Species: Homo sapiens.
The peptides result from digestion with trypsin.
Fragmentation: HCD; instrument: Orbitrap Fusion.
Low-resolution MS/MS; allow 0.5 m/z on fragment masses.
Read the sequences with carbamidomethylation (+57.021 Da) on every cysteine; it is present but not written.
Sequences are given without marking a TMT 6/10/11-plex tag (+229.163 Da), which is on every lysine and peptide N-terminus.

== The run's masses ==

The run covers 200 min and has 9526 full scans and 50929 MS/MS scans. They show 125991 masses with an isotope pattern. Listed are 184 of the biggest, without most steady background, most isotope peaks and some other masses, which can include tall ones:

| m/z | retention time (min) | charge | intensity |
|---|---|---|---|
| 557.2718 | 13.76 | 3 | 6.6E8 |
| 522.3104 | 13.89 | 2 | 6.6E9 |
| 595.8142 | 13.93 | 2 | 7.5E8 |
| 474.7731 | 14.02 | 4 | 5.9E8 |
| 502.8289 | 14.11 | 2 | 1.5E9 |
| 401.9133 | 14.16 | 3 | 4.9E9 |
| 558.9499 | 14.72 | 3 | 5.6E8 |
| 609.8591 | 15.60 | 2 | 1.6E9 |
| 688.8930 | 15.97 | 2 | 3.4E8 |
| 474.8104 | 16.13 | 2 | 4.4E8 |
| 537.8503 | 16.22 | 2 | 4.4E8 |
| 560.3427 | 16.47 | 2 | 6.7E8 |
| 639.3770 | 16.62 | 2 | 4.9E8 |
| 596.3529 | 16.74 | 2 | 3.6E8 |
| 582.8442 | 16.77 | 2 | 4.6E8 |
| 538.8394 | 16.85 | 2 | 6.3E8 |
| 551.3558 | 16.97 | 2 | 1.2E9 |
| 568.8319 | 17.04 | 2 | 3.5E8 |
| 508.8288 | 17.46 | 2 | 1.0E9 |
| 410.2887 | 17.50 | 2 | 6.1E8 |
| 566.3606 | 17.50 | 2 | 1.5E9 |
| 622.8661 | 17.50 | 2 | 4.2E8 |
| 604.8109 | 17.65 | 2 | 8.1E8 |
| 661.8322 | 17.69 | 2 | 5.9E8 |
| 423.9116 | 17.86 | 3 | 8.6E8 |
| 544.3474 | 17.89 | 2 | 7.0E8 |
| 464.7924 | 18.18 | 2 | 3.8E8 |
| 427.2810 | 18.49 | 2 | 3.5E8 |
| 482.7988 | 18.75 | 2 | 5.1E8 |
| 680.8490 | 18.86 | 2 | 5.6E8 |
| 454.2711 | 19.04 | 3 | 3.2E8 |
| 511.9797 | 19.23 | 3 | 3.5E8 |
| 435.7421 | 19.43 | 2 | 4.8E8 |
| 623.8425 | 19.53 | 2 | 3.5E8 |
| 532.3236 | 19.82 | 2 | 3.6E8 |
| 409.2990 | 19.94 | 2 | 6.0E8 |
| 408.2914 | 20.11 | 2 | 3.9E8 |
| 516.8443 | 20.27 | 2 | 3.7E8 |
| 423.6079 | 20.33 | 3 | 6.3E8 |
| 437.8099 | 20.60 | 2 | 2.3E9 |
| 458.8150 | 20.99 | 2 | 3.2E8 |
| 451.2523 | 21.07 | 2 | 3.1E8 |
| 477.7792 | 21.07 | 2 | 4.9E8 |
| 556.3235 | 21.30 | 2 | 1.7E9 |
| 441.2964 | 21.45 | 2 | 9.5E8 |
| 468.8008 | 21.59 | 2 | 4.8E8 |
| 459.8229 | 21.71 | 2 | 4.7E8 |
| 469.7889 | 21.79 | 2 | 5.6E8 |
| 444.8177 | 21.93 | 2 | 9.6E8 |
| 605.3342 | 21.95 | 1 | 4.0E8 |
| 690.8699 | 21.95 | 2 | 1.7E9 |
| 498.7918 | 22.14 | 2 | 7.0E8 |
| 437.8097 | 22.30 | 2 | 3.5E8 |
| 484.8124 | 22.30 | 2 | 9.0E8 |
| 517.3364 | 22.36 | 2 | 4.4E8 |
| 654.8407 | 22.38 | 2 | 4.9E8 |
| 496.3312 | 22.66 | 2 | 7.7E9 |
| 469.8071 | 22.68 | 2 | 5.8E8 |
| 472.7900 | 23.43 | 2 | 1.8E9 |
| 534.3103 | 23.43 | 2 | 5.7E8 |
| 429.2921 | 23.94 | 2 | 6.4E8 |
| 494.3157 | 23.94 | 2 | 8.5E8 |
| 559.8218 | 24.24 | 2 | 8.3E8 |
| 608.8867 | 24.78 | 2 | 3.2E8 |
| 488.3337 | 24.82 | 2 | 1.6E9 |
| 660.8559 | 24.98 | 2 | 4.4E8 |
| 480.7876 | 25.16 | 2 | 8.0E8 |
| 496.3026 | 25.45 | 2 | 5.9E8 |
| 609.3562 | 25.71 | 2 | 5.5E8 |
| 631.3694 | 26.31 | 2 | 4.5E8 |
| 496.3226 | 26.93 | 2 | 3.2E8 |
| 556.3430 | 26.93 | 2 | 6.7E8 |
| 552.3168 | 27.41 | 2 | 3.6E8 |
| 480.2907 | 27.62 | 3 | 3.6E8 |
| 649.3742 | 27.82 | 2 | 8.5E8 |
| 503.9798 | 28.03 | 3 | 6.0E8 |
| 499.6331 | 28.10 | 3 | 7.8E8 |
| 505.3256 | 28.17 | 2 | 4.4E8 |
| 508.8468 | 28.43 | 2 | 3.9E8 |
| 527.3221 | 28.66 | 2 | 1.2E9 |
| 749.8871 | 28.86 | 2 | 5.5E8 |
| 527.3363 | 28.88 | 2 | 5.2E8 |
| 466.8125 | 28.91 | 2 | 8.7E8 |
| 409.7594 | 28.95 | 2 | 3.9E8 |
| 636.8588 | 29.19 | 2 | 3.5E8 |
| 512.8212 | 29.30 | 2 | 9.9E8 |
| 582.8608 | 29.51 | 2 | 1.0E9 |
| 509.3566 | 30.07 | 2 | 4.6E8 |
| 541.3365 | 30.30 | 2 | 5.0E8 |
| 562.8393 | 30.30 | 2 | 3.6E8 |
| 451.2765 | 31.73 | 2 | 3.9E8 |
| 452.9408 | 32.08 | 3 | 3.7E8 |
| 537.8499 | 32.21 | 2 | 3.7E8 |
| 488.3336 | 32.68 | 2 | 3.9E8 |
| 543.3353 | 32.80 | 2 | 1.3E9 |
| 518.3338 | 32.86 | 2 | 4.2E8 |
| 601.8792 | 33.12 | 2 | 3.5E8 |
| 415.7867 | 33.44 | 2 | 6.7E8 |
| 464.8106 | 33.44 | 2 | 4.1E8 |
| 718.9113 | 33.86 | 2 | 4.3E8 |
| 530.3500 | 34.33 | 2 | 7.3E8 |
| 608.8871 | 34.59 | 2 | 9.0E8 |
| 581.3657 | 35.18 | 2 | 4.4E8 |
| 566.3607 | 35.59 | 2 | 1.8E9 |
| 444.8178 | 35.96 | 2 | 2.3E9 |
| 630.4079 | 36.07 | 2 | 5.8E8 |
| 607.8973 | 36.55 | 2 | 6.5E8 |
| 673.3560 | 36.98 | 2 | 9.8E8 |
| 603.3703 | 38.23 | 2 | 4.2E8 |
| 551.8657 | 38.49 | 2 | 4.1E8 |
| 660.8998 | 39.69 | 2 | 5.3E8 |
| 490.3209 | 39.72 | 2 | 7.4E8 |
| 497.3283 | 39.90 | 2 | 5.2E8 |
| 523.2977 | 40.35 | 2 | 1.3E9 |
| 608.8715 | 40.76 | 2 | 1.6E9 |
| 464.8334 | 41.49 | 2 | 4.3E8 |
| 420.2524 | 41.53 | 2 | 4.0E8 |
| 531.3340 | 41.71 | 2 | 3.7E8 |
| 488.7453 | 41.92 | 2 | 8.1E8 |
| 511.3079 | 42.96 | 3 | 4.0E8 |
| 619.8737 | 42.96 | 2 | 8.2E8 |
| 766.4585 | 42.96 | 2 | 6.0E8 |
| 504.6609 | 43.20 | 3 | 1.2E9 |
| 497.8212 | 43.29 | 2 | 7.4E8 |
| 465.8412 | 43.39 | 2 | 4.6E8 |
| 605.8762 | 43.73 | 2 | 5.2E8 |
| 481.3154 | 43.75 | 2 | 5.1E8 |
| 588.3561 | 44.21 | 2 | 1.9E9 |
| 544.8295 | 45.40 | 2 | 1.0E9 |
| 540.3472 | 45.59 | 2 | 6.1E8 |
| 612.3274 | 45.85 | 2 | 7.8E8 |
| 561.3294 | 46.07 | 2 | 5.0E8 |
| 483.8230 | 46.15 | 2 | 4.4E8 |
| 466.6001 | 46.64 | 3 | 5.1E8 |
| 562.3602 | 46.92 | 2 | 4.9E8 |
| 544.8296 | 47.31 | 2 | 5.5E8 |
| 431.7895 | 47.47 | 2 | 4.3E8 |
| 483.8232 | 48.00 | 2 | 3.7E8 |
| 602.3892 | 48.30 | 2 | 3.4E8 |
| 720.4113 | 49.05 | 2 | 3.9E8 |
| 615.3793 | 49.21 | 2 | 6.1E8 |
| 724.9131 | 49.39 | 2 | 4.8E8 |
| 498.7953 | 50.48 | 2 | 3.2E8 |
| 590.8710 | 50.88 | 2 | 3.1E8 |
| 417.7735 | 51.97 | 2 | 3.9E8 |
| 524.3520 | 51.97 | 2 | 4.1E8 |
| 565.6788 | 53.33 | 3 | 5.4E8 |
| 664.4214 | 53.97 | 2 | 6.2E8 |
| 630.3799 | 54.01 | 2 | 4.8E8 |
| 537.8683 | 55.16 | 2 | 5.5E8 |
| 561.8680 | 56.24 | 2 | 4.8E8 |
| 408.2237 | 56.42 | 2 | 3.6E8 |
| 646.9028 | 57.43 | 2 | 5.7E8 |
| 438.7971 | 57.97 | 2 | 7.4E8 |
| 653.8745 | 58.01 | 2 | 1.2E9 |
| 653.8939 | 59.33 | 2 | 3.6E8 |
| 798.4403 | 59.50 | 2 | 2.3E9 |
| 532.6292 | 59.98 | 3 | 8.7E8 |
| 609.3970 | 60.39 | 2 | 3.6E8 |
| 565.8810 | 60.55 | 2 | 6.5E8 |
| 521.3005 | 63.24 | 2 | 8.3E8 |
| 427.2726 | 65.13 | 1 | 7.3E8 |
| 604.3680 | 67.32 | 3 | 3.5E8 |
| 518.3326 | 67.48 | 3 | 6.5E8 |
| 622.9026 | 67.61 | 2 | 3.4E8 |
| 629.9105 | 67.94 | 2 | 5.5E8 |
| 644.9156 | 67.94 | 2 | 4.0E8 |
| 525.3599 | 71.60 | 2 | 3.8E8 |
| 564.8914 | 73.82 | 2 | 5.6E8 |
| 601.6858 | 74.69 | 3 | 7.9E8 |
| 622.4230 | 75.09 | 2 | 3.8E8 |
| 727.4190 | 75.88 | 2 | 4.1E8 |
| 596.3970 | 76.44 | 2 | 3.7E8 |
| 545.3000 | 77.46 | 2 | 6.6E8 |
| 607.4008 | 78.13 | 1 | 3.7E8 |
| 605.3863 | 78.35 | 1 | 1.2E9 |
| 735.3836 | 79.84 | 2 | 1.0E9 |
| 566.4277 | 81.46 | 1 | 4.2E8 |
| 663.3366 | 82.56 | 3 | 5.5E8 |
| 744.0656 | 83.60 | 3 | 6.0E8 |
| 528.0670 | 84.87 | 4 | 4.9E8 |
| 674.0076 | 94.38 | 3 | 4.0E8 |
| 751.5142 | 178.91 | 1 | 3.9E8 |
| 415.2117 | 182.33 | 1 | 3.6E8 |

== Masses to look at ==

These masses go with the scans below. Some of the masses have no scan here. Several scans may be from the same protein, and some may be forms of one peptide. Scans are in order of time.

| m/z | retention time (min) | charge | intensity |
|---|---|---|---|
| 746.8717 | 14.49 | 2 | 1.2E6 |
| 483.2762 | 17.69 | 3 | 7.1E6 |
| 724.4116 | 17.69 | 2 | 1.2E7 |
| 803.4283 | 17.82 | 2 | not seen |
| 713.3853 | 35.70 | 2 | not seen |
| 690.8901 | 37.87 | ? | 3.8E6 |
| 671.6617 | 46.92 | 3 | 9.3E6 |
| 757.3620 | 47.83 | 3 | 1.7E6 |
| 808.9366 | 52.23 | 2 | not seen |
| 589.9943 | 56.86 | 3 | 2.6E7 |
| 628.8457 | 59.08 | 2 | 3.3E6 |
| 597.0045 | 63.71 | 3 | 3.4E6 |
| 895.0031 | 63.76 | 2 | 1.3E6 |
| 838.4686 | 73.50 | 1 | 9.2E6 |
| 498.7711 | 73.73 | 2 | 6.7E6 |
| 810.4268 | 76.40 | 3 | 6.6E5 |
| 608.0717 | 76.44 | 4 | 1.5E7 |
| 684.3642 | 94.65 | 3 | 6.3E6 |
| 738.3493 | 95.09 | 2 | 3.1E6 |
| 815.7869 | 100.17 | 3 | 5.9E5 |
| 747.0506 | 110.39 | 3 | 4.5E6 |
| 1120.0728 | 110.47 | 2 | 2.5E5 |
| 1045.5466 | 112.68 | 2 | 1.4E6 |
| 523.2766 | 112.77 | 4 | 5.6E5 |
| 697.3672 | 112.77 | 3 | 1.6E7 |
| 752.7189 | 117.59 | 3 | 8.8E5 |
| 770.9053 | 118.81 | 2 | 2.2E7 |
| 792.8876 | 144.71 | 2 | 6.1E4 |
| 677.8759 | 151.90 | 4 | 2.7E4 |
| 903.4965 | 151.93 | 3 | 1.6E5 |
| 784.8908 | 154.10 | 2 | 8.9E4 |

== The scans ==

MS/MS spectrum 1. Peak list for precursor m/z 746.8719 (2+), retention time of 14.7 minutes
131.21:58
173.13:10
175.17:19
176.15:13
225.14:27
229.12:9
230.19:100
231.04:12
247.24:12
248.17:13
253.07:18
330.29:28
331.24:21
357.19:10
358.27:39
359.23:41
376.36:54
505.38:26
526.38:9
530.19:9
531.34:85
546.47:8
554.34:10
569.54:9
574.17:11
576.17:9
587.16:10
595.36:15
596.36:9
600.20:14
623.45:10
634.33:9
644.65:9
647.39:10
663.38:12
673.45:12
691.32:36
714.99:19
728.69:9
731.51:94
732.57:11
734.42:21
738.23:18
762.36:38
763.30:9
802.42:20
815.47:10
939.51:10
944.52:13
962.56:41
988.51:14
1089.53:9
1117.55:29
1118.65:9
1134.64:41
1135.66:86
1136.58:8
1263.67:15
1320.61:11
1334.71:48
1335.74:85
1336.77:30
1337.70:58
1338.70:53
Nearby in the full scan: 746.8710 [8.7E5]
Shortlist:
  EGDCAPEEK, high
Protein: Melanoma-associated antigen 2 (MAGEA2, P43356) (or a close relative)
Explained peaks:
ion	m/z
y1+	376.36
y2+	505.38
y3+	634.33
y4+	731.51
y5+	802.42
y6+	962.56
y8+	1134.64
b1+	359.23
b3+	531.34
b4+	691.32
b5+	762.36
b7+	988.51
b8+	1117.55
y1-H2O+	358.27
y6-H2O+	944.52
b4-H2O+	673.45
a4+	663.38
a5+	734.42
a8+	1089.53
parent-H2O++	738.23
y4+ isotope	732.57
b5+ isotope	763.30
b8+ isotope	1118.65

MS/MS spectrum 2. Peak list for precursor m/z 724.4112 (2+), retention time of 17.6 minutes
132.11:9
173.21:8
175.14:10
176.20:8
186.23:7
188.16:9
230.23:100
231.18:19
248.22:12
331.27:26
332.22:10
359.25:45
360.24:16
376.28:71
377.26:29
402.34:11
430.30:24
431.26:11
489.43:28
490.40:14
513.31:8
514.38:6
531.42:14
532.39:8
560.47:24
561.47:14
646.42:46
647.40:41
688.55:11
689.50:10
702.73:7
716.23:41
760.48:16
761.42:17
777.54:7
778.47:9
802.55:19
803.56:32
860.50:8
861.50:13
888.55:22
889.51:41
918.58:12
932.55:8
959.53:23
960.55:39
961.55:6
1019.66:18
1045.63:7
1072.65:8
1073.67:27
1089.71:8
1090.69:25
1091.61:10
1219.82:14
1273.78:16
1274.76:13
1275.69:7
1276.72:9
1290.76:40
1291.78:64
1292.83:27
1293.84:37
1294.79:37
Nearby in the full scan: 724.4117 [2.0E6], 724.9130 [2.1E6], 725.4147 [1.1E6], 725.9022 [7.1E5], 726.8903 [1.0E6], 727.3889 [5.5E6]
Shortlist:
  EATDNQAIK, high
Protein: Myotrophin (MTPN, P58546)
Explained peaks:
ion	m/z
y1+	376.28
y2+	489.43
y3+	560.47
y4+	688.55
y5+	802.55
y8+	1089.71
b1+	359.25
b2+	430.30
b3+	531.42
b4+	646.42
b5+	760.48
b6+	888.55
b7+	959.53
b3-H2O+	513.31
a1+	331.27
a2+	402.34
a6+	860.50

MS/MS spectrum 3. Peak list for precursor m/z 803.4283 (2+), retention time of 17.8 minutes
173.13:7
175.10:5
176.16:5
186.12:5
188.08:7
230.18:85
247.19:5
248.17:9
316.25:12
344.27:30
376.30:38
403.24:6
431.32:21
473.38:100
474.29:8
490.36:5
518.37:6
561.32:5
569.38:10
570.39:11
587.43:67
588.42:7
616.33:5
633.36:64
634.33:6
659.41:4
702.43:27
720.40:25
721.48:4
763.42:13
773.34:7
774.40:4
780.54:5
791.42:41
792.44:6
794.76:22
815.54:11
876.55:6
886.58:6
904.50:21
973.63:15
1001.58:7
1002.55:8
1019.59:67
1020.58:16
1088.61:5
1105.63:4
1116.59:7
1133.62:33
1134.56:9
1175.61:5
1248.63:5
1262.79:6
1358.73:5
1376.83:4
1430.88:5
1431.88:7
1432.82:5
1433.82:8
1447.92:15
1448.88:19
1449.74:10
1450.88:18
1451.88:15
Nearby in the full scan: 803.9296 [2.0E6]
Shortlist:
  NSSDSAIDNPK, high
Protein: Transcriptional regulator ATRX (ATRX, P46100)
Explained peaks:
ion	m/z
y1+	376.30
y2+	473.38
y3+	587.43
y4+	702.43
y5+	815.54
y7+	973.63
y8+	1088.61
y9+	1175.61
y10+	1262.79
b1+	344.27
b2+	431.32
b3+	518.37
b4+	633.36
b5+	720.40
b6+	791.42
b7+	904.50
b8+	1019.59
b9+	1133.62
y3-H2O+	569.38
y3-NH3+	570.39
b4-NH3+	616.33
b6-H2O+	773.34
b8-H2O+	1001.58
b8-NH3+	1002.55
b9-NH3+	1116.59
a1+	316.25
a2+	403.24
a3+	490.36
a6+	763.42
a7+	876.55
a9+	1105.63
parent-H2O++	794.76
y2+ isotope	474.29
b4+ isotope	634.33
b5+ isotope	721.48
b6+ isotope	792.44
b8+ isotope	1020.58
b9+ isotope	1134.56

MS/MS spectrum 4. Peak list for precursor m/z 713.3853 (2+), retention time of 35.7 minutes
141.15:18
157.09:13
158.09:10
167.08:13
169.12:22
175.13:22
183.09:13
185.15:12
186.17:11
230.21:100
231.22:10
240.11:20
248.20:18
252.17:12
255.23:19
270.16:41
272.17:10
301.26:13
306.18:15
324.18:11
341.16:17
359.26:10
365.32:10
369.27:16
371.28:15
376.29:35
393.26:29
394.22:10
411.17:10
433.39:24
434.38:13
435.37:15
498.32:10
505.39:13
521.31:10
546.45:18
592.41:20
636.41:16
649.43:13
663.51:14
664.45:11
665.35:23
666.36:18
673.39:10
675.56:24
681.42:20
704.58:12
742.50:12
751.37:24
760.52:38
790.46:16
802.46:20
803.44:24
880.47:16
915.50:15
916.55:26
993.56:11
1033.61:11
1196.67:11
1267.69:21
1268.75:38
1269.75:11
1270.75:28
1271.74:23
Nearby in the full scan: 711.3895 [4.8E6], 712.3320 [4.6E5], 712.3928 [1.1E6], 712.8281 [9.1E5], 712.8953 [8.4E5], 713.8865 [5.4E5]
Shortlist:
  YQDDELGK, high
Protein: DNA replication licensing factor MCM7 (MCM7, P33993)
Explained peaks:
ion	m/z
y1+	376.29
y2+	433.39
y3+	546.45
y4+	675.56
y5+	790.46
y7+	1033.61
b1+	393.26
b2+	521.31
b3+	636.41
b4+	751.37
b5+	880.47
b6+	993.56
y1-NH3+	359.26
a1+	365.32
parent-H2O++	704.58
b1+ isotope	394.22

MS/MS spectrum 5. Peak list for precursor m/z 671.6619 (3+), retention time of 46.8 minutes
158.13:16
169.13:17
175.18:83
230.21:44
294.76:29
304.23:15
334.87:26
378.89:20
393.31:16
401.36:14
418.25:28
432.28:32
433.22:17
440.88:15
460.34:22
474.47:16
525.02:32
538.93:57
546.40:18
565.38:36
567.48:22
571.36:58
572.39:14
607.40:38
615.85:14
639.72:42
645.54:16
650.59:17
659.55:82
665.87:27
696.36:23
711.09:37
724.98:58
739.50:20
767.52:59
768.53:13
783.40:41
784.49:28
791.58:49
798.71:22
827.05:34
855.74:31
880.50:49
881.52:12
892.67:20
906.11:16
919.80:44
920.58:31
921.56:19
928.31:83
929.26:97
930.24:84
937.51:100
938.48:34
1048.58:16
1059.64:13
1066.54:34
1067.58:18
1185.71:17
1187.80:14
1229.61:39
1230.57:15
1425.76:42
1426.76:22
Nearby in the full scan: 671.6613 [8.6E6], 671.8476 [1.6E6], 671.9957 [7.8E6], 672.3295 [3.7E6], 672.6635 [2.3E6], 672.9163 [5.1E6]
Shortlist:
  SDRPVYEGPSMFGGER, high
Protein: YLP motif-containing protein 1 (YLPM1, P49750)
Explained peaks:
ion	m/z
y1+	175.18
y2+	304.23
y4+	418.25
y5+	565.38
y6+	696.36
y7+	783.40
y8+	880.50
y8++	440.88
y9+	937.51
y10+	1066.54
y11+	1229.61
y13+	1425.76
y14++	791.58
b2+	432.28
b3++	294.76
b6++	474.47
b7++	538.93
b8++	567.48
b10++	659.55
b11++	724.98
b12++	798.71
b13++	827.05
b14++	855.74
b15++	919.80
y1-NH3+	158.13
y9-H2O++	460.34
b3-NH3+	571.36
b5-NH3+	767.52
b7-NH3+	1059.64
b10-H2O++	650.59
a7+ or y10-H2O+	1048.58
parent-H2O+++	665.87
b3-NH3+ isotope	572.39
b5-NH3+ isotope	768.53
y8+ isotope	881.52
y9+ isotope	938.48
y10+ isotope	1067.58
y11+ isotope	1230.57
y13+ isotope	1426.76

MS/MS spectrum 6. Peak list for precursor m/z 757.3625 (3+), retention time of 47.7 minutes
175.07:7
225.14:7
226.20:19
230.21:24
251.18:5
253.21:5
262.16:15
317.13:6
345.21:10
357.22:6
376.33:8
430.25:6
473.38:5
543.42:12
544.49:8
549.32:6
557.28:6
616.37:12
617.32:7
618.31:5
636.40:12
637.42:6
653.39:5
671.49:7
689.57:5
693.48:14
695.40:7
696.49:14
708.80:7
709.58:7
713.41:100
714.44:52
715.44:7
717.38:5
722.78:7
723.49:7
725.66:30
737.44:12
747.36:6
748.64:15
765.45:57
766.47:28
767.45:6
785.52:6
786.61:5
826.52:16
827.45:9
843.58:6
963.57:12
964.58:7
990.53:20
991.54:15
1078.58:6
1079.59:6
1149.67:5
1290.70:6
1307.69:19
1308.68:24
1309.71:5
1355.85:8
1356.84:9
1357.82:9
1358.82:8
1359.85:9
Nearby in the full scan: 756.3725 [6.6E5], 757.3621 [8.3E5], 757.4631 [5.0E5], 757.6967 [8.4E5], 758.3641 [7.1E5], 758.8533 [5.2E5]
Shortlist:
  DFGSEPQMADHLPPQESR, high
Protein: YLP motif-containing protein 1 (YLPM1, P49750)
Explained peaks:
ion	m/z
y1+	175.07
y2+	262.16
y5+	616.37
y6+	713.41
y6++	357.22
y7+	826.52
y8+	963.57
y9+	1078.58
y10+	1149.67
b1+	345.21
b3+	549.32
b4+	636.40
b5+	765.45
b7+	990.53
b10+	1307.69
y6-H2O+	695.40
b5-H2O+	747.36
a5+	737.44
b4+ isotope	637.42
y6+ isotope	714.44
b5+ isotope	766.47
y7+ isotope	827.45
y8+ isotope	964.58
b7+ isotope	991.54

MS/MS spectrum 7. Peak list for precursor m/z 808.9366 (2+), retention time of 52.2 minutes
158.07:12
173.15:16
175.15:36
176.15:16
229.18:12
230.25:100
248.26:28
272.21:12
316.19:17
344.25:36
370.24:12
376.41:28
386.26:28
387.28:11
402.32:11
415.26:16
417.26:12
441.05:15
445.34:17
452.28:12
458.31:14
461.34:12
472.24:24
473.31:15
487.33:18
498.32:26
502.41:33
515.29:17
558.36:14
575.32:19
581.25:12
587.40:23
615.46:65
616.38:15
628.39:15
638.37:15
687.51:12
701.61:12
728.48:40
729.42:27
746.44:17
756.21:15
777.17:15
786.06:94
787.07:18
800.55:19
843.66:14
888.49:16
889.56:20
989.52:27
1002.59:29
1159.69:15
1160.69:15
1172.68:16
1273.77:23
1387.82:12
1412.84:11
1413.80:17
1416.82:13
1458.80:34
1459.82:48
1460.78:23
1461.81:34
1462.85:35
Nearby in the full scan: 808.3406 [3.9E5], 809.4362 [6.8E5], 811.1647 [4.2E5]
Shortlist:
  NTGIICTIGPAS(+27.99)R, fairly high
Protein: Pyruvate kinase PKM (PKM, P14618)
Explained peaks:
ion	m/z
y1+	175.15
y4+	458.31
y5+	515.29
y6+	628.39
y7+	729.42
y8+	889.56
y9+	1002.59
y10++	558.36
y11+	1172.68
y12+	1273.77
b1+	344.25
b2+	445.34
b3+	502.41
b4+	615.46
b5+	728.48
b6+	888.49
b7+	989.52
b9+	1159.69
y1-NH3+	158.07
y2-H2O+	272.21
y5-NH3+	498.32
a1+	316.19
a2+	417.26
a4+	587.40
b4+ isotope	616.38

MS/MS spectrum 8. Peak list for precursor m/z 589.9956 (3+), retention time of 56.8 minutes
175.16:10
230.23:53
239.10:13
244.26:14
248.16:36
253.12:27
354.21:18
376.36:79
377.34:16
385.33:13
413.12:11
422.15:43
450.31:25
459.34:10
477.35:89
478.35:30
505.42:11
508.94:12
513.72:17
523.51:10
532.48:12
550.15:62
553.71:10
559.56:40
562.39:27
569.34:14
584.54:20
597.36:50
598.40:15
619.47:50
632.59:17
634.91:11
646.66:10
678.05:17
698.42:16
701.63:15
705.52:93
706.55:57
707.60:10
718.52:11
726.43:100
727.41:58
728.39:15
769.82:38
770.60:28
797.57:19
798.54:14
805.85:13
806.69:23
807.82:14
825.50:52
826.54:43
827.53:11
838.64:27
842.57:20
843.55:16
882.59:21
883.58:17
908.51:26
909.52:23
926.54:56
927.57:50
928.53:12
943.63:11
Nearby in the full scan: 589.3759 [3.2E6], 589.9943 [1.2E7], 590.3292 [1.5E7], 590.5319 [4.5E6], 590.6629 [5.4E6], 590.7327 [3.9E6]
Shortlist: unassigned

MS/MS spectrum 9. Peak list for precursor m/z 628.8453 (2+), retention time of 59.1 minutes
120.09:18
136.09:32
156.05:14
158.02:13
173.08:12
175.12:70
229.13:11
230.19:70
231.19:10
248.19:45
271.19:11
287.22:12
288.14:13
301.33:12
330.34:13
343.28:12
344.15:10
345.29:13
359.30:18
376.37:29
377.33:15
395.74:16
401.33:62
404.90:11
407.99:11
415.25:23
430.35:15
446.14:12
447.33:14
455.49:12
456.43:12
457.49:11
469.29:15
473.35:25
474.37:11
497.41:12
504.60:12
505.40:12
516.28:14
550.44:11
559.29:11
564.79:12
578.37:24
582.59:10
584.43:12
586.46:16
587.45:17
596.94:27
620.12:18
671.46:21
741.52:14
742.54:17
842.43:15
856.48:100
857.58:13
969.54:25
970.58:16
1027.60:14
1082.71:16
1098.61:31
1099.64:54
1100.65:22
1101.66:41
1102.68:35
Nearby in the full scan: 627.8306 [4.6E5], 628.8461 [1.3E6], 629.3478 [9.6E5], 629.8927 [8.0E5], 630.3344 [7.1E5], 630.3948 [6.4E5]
Shortlist:
  GQYYDLLR, high
Protein: Serine/threonine-protein phosphatase PP1-alpha catalytic subunit (PPP1CA, P62136) (or a close relative)
Explained peaks:
ion	m/z
y1+	175.12
y2+	288.14
y3+	401.33
y4+	516.28
y6+	842.43
y7+	970.58
b1+	287.22
b2+	415.25
b3+	578.37
b4+	741.52
b5+	856.48
b6+	969.54
b7+	1082.71
y2-NH3+	271.19
a3+	550.44
parent-H2O++	620.12
imm Y	136.09
b5+ isotope	857.58

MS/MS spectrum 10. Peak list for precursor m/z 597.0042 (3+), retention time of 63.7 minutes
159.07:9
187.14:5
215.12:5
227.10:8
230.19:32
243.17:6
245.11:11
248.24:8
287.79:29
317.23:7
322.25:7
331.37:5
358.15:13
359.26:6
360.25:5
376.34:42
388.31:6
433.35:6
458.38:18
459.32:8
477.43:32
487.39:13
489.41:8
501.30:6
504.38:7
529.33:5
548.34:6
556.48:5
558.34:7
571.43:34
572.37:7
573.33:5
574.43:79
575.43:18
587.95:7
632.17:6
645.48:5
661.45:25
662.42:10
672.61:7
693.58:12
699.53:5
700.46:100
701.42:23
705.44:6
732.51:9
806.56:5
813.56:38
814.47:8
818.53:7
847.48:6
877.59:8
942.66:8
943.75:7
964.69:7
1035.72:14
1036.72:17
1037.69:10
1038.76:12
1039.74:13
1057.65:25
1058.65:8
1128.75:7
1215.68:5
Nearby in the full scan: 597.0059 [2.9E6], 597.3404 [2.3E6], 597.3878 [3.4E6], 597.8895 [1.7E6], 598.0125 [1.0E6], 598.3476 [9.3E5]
Shortlist:
  EVIEIEDASPTK, high
Protein: Transcriptional regulator ATRX (ATRX, P46100)
Explained peaks:
ion	m/z
y1+	376.34
y2+	477.43
y3+	574.43
y3++	287.79
y4+	661.45
y5+	732.51
y6+	847.48
b2+	458.38
b3+	571.43
b4+	700.46
b5+	813.56
b6+	942.66
b7+	1057.65
b7++	529.33
b8+	1128.75
b9+	1215.68
b3+ isotope	572.37
y3+ isotope	575.43
y4+ isotope	662.42
b4+ isotope	701.42
b5+ isotope	814.47
b7+ isotope	1058.65

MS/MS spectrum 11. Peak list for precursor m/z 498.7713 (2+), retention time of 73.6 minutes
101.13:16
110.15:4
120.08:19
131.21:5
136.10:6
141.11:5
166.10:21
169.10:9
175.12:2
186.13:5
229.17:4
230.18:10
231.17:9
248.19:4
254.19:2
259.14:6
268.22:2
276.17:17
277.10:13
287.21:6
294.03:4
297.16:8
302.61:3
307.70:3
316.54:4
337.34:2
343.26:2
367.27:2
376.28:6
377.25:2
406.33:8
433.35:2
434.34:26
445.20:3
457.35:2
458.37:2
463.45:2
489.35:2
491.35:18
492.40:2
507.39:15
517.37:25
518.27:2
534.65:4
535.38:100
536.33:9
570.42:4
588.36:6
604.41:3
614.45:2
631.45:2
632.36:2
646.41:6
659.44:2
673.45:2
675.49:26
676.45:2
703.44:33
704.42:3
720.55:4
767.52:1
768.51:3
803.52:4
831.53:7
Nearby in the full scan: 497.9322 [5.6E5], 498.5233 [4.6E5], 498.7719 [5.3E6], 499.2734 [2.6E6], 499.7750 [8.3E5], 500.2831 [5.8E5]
Shortlist:
  GFTPAQF, high
Protein: DNA replication licensing factor MCM7 (MCM7, P33993)
Explained peaks:
ion	m/z
y1+	166.10
b1+	287.21
b2+	434.34
b3+	535.38
b5+	703.44
b6+	831.53
y2-H2O+	276.17
y4-NH3+	445.20
b3-H2O+	517.37
b4-H2O+	614.45
a2+	406.33
a3+	507.39
a4+	604.41
a5+	675.49
a6+	803.52
imm F	120.08
b3-H2O+ isotope	518.27
b3+ isotope	536.33
b5+ isotope	704.42

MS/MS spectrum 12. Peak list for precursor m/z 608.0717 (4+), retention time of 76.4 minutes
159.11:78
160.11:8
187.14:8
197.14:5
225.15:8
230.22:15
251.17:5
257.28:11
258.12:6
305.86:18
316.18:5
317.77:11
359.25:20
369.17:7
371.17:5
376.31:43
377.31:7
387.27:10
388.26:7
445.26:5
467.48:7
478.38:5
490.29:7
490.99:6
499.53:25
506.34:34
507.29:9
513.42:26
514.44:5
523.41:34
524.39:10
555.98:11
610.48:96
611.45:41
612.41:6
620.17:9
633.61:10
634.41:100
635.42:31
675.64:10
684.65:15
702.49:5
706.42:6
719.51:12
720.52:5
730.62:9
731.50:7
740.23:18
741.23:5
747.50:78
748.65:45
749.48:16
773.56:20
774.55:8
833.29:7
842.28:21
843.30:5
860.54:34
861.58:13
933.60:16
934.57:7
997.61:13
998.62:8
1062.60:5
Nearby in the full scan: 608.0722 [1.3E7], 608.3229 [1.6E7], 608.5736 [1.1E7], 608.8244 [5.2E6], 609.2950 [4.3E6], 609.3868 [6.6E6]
Shortlist:
  EFQLWEEQLHSYPHK, high
Protein: YLP motif-containing protein 1 (YLPM1, P49750)
Explained peaks:
ion	m/z
y1+	376.31
y2+	513.42
y2++	257.28
y3+	610.48
y3++	305.86
y4+	773.56
y4++	387.27
y5+	860.54
y6+	997.61
y6++	499.53
y7++	555.98
y8++	620.17
y9++	684.65
y11++	842.28
b1+	359.25
b2+	506.34
b3+	634.41
b3++	317.77
b4+	747.50
b5+	933.60
b6+	1062.60
y9-H2O++	675.64
a2+	478.38
a4+	719.51
imm W	159.11
y1+ isotope	377.31
b2+ isotope	507.29
y2+ isotope	514.44
y3+ isotope	611.45
b3+ isotope	635.42
b4+ isotope	748.65
y4+ isotope	774.55
y5+ isotope	861.58
b5+ isotope	934.57
y6+ isotope	998.62

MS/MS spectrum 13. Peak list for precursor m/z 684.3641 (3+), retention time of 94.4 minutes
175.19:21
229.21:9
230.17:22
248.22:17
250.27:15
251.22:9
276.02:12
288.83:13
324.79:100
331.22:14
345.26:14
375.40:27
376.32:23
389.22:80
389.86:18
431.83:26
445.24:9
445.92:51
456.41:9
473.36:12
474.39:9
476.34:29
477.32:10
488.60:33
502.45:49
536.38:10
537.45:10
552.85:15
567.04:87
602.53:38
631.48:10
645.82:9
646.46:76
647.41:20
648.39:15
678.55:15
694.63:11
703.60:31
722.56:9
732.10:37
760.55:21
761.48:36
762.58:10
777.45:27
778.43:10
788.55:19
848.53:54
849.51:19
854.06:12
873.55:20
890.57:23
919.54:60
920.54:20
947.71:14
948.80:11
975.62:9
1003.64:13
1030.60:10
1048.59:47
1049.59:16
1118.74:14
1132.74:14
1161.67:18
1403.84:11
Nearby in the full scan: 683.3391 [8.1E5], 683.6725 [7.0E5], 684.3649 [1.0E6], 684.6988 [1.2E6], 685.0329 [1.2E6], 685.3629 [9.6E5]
Shortlist:
  RFDEILEASDGIMVAR, high
Protein: Pyruvate kinase PKM (PKM, P14618)
Explained peaks:
ion	m/z
y1+	175.19
y3+	345.26
y4+	476.34
y6+	646.46
y7+	761.48
y8+	848.53
y9+	919.54
y10+	1048.59
y11+	1161.67
y13+	1403.84
b3++	324.79
b4+	777.45
b4++	389.22
b5+	890.57
b5++	445.92
b6+	1003.64
b6++	502.45
b7+	1132.74
b7++	567.04
b8++	602.53
b9++	645.82
b10++	703.60
b11++	732.10
b12++	788.55
b13++	854.06
y2-NH3+	229.21
y10-H2O+	1030.60
b3-NH3+	631.48
b5-NH3+	873.55
b10-H2O++	694.63
a6+	975.62
parent-H2O+++	678.55
y4+ isotope	477.32
y6+ isotope	647.41
y7+ isotope	762.58
b4+ isotope	778.43
y8+ isotope	849.51
y9+ isotope	920.54
y10+ isotope	1049.59

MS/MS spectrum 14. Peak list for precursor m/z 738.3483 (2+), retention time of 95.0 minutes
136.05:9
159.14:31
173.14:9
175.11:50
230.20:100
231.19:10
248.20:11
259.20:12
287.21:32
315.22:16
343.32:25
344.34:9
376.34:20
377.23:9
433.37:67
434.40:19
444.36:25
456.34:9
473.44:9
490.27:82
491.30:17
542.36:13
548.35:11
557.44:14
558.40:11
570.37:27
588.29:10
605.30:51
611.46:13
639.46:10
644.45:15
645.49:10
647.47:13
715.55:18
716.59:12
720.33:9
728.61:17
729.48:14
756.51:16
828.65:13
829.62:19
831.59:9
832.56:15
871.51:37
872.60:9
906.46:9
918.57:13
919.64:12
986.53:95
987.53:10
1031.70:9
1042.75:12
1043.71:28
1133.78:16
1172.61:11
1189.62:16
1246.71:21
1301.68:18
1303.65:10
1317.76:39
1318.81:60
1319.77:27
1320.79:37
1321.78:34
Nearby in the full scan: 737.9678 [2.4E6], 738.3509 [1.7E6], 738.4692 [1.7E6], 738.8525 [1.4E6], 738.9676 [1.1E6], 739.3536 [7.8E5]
Shortlist:
  GPWWDDWER, high
Protein: YLP motif-containing protein 1 (YLPM1, P49750)
Explained peaks:
ion	m/z
y1+	175.11
y3+	490.27
y4+	605.30
y5+	720.33
y6+	906.46
y8+	1189.62
b1+	287.21
b3+	570.37
b4+	756.51
b5+	871.51
b6+	986.53
b7+	1172.61
b8+	1301.68
y4-NH3+	588.29
a1+	259.20
a3+	542.36
imm W	159.14
y3+ isotope	491.30
b5+ isotope	872.60
b6+ isotope	987.53

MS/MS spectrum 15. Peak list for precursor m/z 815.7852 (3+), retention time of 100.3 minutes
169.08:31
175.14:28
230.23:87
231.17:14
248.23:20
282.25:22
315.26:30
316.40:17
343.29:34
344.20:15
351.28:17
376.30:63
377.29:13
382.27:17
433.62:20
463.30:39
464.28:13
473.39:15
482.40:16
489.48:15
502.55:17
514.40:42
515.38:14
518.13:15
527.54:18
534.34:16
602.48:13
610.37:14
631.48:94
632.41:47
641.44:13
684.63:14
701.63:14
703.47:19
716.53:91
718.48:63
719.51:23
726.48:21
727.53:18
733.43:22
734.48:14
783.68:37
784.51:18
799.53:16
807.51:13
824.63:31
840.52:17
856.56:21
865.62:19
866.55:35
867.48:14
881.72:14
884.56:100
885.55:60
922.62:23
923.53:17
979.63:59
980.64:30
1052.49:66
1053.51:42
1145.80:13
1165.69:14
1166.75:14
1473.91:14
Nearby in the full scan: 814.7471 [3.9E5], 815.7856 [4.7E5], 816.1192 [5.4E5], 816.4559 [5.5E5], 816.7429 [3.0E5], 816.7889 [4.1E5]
Shortlist:
  GLNPDGTPALSTLGGFSPASK, high
Protein: Cyclin-L1 (CCNL1, Q9UK58)
Explained peaks:
ion	m/z
y1+	376.30
y2+	463.30
y3+	534.34
y4+	631.48
y5+	718.48
y6+	865.62
y6++	433.62
y7+	922.62
y8+	979.63
b3+	514.40
b5+	726.48
b7+	884.56
b9+	1052.49
b10+	1165.69
b2-H2O+	382.27
b7-H2O+	866.55
a7+	856.56
y1+ isotope	377.29
y2+ isotope	464.28
b3+ isotope	515.38
y4+ isotope	632.41
y5+ isotope	719.51
b7+ isotope	885.55
y7+ isotope	923.53
y8+ isotope	980.64
b9+ isotope	1053.51

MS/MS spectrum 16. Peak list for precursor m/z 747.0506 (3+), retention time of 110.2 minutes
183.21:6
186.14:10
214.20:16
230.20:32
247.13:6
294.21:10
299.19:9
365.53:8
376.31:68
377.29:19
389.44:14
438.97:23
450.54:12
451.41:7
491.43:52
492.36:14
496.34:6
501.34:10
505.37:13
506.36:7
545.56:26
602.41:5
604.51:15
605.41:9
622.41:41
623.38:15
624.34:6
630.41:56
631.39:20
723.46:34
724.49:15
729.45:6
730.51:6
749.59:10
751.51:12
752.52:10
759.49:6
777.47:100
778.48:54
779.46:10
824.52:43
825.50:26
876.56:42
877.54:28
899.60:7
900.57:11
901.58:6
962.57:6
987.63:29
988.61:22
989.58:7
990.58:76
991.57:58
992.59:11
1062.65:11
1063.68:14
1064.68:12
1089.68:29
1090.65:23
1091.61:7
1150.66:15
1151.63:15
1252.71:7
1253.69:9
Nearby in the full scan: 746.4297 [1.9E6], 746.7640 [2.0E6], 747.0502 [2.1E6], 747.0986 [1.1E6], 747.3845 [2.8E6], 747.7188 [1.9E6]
Shortlist:
  AAEEFVNVYYTTMDK, high
Protein: NTF2-related export protein 1 (NXT1, Q9UKK6)
Explained peaks:
ion	m/z
y1+	376.31
y2+	491.43
y3+	622.41
y4+	723.46
y5+	824.52
y6+	987.63
y7+	1150.66
b3+	501.34
b4+	630.41
b5+	777.47
b5++	389.44
b6+	876.56
b6++	438.97
b7+	990.58
b8+	1089.68
b8++	545.56
b9+	1252.71
a4+	602.41
a7+	962.57
y1+ isotope	377.29
y2+ isotope	492.36
y3+ isotope	623.38
b4+ isotope	631.39
y4+ isotope	724.49
b5+ isotope	778.48
y5+ isotope	825.50
b6+ isotope	877.54
y6+ isotope	988.61
b7+ isotope	991.57
b8+ isotope	1090.65

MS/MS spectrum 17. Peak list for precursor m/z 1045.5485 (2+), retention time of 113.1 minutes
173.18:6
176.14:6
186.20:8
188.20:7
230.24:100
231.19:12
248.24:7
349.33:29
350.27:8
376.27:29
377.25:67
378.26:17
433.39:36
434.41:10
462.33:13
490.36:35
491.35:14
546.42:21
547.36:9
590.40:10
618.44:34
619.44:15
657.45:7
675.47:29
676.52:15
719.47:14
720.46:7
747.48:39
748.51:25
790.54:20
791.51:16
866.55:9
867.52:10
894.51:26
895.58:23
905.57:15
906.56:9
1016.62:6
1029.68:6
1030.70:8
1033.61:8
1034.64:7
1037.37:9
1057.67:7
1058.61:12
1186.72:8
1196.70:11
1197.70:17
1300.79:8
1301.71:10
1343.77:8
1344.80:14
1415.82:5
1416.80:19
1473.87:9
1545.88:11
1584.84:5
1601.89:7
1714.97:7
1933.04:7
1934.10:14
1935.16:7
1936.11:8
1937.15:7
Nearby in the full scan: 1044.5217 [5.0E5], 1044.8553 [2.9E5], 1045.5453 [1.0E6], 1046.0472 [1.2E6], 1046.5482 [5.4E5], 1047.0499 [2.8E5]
Against scan 4, this peptide measures about 664.33 Da heavier. The peaks in common include scan 4's y1+, y2+, y3+, y4+, y5+ and y7+. Shifted by that mass: scan 4's b1+ to 1057.67 (b6+ here), b3+ to 1300.79 (b8+ here), b4+ to 1415.82 (b9+ here).
Shortlist:
  FLQEFYQDDELGK, high
Protein: DNA replication licensing factor MCM7 (MCM7, P33993)
Explained peaks:
ion	m/z
y1+	376.27
y2+	433.39
y3+	546.42
y4+	675.47
y5+	790.54
y6+	905.57
y7+	1033.61
y8+	1196.70
y9+	1343.77
b1+	377.25
b2+	490.36
b3+	618.44
b4+	747.48
b5+	894.51
b6+	1057.67
b8+	1300.79
b9+	1415.82
b12+	1714.97
y4-H2O+	657.45
y7-NH3+	1016.62
a1+	349.33
a2+	462.33
a3+	590.40
a4+	719.47
a5+	866.55
a6+	1029.68
parent-NH3++	1037.37
b1+ isotope	378.26
y2+ isotope	434.41
b2+ isotope	491.35
y3+ isotope	547.36
b3+ isotope	619.44
y4+ isotope	676.52
y6+ isotope	906.56

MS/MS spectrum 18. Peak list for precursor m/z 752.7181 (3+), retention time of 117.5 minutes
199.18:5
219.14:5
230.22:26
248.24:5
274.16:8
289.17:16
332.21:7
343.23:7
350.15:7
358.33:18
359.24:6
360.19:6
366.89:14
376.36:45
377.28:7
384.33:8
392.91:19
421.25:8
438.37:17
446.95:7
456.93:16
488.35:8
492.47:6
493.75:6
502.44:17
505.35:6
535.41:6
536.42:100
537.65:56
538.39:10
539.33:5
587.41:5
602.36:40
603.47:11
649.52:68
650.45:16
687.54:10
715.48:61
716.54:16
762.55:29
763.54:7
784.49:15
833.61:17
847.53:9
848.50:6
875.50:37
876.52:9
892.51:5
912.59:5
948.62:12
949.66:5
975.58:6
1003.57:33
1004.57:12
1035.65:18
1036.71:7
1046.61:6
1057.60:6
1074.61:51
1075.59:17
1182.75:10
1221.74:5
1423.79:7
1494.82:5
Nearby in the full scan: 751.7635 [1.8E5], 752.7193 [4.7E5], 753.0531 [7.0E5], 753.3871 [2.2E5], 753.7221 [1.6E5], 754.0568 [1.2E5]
Shortlist:
  EENLCQAFSDALLCK, high
Protein: G2/mitotic-specific cyclin-B2 (CCNB2, O95067)
Explained peaks:
ion	m/z
y1+	376.36
y2+	536.42
y3+	649.52
y4+	762.55
y5+	833.61
y6+	948.62
y7+	1035.65
y8+	1182.75
b2+	488.35
b3+	602.36
b4+	715.48
b5+	875.50
b5++	438.37
b6+	1003.57
b6++	502.44
b7+	1074.61
b8+	1221.74
b10+	1423.79
b11+	1494.82
b7-NH3+	1057.60
a4+	687.54
a5+	847.53
a6+	975.58
y1-H2O+ or b4++	358.33
y1+ isotope	377.28
b3+ isotope	603.47
y3+ isotope	650.45
b4+ isotope	716.54
y4+ isotope	763.54
b5+ isotope	876.52
b6+ isotope	1004.57
y7+ isotope	1036.71
b7+ isotope	1075.59

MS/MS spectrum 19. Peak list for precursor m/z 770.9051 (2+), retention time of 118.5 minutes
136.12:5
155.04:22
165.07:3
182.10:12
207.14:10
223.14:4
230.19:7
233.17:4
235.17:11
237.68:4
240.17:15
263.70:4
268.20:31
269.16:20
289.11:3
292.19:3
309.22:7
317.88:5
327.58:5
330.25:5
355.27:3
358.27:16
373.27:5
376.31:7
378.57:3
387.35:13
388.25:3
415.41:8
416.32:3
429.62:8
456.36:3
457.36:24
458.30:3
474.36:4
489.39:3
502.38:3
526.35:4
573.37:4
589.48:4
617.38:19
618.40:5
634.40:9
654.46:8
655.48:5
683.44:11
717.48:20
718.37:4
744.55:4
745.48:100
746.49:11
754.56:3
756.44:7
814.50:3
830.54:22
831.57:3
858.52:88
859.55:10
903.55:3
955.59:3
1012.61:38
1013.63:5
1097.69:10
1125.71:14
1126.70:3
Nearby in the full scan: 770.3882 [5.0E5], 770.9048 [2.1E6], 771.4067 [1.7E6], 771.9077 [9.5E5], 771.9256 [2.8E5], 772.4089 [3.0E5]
Shortlist:
  QVCQLPGLFSY, high
Protein: Mitochondrial carrier homolog 2 (MTCH2, Q9Y6C9)
Explained peaks:
ion	m/z
y1+	182.10
y2+	269.16
y6+	683.44
b1+	358.27
b2+	457.36
b3+	617.38
b4+	745.48
b5+	858.52
b6+	955.59
b7+	1012.61
b8+	1125.71
y1-NH3+	165.07
a1+	330.25
a3+	589.48
a4+	717.48
a5+	830.54
a8+	1097.69
imm Y	136.12
b2+ isotope	458.30
b3+ isotope	618.40
b4+ isotope	746.49
b5+ isotope	859.55
b7+ isotope	1013.63
b8+ isotope	1126.70

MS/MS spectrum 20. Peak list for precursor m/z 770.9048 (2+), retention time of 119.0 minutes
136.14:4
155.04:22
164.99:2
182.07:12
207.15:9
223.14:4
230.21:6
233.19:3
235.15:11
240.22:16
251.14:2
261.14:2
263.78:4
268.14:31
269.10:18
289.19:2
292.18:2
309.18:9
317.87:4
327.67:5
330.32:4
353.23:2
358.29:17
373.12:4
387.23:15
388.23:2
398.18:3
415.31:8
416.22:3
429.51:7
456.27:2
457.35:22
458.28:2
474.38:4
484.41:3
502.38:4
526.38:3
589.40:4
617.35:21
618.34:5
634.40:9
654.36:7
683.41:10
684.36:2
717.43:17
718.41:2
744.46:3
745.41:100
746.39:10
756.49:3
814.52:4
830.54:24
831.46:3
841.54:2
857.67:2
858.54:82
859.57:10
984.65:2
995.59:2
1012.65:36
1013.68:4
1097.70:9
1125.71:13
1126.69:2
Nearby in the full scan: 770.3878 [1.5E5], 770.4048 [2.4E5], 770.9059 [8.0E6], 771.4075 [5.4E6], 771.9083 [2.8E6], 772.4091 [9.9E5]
Same precursor as scan 19. Shared peaks include scan 19's b2+, b3+, b4+, b5+, b7+, b8+, y1+ and y6+.
Shortlist:
  QVCQLPGLFSY, high
Protein: Mitochondrial carrier homolog 2 (MTCH2, Q9Y6C9)
Explained peaks:
ion	m/z
y1+	182.07
y3+	416.22
y6+	683.41
b1+	358.29
b2+	457.35
b3+	617.35
b4+	745.41
b5+	858.54
b7+	1012.65
b8+	1125.71
y2-H2O+	251.14
y3-H2O+	398.18
b5-NH3+	841.54
b7-NH3+	995.59
a1+	330.32
a3+	589.40
a4+	717.43
a5+	830.54
a8+	1097.70
imm Y	136.14
b2+ isotope	458.28
b3+ isotope	618.34
y6+ isotope	684.36
b4+ isotope	746.39
b5+ isotope	859.57
b7+ isotope	1013.68
b8+ isotope	1126.69

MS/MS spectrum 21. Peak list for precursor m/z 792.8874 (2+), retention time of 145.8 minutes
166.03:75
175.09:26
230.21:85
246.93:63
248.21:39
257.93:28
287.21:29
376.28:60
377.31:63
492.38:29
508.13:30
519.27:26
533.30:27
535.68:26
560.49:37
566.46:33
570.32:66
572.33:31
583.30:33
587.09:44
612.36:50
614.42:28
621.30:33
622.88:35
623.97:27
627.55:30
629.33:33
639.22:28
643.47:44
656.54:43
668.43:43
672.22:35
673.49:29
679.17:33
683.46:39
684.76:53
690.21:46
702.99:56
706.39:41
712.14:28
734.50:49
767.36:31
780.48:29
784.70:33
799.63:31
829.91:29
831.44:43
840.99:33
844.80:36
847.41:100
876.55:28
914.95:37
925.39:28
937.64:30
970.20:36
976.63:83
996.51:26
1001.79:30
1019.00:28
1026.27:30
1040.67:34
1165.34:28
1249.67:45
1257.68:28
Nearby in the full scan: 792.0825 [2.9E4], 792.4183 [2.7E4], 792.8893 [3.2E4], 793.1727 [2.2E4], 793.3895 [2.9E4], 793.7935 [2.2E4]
Shortlist:
  FDEILEASDGIM(+15.99), high
Protein: Pyruvate kinase PKM (PKM, P14618)
Explained peaks:
ion	m/z
y1+	166.03
b1+	377.31
b2+	492.38
b3+	621.30
b4+	734.50
b5+	847.41
b6+	976.63
b9+	1249.67

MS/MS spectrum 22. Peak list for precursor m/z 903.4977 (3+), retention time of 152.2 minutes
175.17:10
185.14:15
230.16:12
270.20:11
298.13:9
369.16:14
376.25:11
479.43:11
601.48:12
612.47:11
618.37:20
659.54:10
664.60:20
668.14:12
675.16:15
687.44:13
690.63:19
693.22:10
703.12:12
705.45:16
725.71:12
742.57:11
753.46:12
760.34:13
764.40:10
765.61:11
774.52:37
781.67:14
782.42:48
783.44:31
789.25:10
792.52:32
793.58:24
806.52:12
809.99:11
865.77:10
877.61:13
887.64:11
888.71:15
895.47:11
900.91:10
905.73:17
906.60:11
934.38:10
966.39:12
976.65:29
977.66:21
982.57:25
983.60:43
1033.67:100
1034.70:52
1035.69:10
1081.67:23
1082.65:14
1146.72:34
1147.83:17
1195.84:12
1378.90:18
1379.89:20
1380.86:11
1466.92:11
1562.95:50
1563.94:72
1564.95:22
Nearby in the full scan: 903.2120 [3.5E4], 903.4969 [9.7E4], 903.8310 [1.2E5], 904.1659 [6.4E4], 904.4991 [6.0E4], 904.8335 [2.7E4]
Shortlist:
  LSSTSSLAGIPSPSLVSLPSFFER, high
Protein: Protein ECT2 (ECT2, Q9H8V3)
Explained peaks:
ion	m/z
y1+	175.17
y6+	782.42
y7+	895.47
y8+	982.57
y9+	1081.67
y12+	1378.90
y14+	1562.95
b4+	618.37
b5+	705.45
b6+	792.52
b7+	905.73
b8+	976.65
b9+	1033.67
b10+	1146.72
b5-H2O+	687.44
b6-H2O+	774.52
b7-H2O+	887.64
a7+ or y7-H2O+	877.61
y6+ isotope	783.44
b7+ isotope	906.60
b8+ isotope	977.66
b9+ isotope	1034.70
y9+ isotope	1082.65
b10+ isotope	1147.83
y12+ isotope	1379.89

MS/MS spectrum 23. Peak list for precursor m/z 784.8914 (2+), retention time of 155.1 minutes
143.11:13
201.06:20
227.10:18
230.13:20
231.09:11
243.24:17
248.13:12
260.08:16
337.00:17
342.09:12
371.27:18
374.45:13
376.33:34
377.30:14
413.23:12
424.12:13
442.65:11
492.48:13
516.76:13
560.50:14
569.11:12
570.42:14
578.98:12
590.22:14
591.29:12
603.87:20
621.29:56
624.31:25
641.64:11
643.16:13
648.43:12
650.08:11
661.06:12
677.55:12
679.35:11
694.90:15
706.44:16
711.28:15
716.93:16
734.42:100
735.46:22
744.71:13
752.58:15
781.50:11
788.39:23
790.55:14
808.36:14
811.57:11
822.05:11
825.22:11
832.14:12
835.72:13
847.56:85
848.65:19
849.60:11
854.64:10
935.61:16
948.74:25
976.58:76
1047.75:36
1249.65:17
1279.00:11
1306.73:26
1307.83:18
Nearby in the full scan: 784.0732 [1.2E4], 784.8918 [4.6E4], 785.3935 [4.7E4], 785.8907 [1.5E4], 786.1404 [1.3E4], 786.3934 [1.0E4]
Relative to scan 21, this peptide measures about 15.99 Da lighter. The peaks in common include scan 21's b1+, b3+, b4+, b5+, b6+ and b9+.
Shortlist:
  FDEILEASDGIM, high
Protein: Pyruvate kinase PKM (PKM, P14618)
Explained peaks:
ion	m/z
b1+	377.30
b3+	621.29
b4+	734.42
b5+	847.56
b6+	976.58
b7+	1047.75
b9+	1249.65
b10+	1306.73
a4+	706.44
b4+ isotope	735.46
b5+ isotope	848.65
b10+ isotope	1307.83

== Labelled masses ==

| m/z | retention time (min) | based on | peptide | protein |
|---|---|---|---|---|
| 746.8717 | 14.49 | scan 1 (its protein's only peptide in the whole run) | EGDCAPEEK | MAGEA2 (or a close relative) (rests on one peptide) |
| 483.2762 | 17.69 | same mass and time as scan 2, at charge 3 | EATDNQAIK | MTPN |
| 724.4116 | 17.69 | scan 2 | EATDNQAIK | MTPN |
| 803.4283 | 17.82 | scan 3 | NSSDSAIDNPK | ATRX |
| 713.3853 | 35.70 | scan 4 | YQDDELGK | MCM7 |
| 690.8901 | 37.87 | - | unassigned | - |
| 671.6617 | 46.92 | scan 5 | SDRPVYEGPSMFGGER | YLPM1 |
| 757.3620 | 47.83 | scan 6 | DFGSEPQMADHLPPQESR | YLPM1 |
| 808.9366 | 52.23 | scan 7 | NTGIICTIGPAS(+27.99)R | PKM |
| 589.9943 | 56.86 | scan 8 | unassigned | - |
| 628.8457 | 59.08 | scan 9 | GQYYDLLR | PPP1CA (or a close relative) |
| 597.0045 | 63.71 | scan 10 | EVIEIEDASPTK | ATRX |
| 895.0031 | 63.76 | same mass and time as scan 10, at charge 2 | EVIEIEDASPTK | ATRX |
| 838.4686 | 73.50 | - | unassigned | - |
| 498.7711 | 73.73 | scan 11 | GFTPAQF | MCM7 |
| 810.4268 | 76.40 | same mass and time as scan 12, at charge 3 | EFQLWEEQLHSYPHK | YLPM1 |
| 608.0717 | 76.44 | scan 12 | EFQLWEEQLHSYPHK | YLPM1 |
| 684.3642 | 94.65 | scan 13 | RFDEILEASDGIMVAR | PKM |
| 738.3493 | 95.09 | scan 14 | GPWWDDWER | YLPM1 |
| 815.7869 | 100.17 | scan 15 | GLNPDGTPALSTLGGFSPASK | CCNL1 |
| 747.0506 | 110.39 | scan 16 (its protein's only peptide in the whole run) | AAEEFVNVYYTTMDK | NXT1 (rests on one peptide) |
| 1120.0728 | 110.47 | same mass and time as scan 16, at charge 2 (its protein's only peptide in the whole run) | AAEEFVNVYYTTMDK | NXT1 (rests on one peptide) |
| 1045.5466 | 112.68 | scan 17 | FLQEFYQDDELGK | MCM7 |
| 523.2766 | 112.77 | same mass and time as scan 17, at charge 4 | FLQEFYQDDELGK | MCM7 |
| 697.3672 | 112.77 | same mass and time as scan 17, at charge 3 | FLQEFYQDDELGK | MCM7 |
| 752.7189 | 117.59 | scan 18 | EENLCQAFSDALLCK | CCNB2 |
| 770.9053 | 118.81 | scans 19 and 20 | QVCQLPGLFSY | MTCH2 |
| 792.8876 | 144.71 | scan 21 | FDEILEASDGIM(+15.99) | PKM |
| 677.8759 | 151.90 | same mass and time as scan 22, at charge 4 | LSSTSSLAGIPSPSLVSLPSFFER | ECT2 |
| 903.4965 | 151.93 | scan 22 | LSSTSSLAGIPSPSLVSLPSFFER | ECT2 |
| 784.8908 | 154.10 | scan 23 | FDEILEASDGIM | PKM |

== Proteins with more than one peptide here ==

- Scans 3 and 10: 2 peptides of Transcriptional regulator ATRX (ATRX, P46100). These scans cover residues 702-712 and 1519-1530 of its 2492 residues.
- Scans 4, 11 and 17: 3 peptides of DNA replication licensing factor MCM7 (MCM7, P33993). These scans cover residues 16-28 and 688-694 of its 719 residues.
- Scans 5, 6, 12 and 14: 4 peptides of YLP motif-containing protein 1 (YLPM1, P49750). These scans cover residues 458-472, 1262-1270, 1478-1495 and 1770-1785 of its 2146 residues.
- Scans 7, 13, 21 and 23: 3 peptides of Pyruvate kinase PKM (PKM, P14618). These scans cover residues 44-56 and 279-294 of its 531 residues.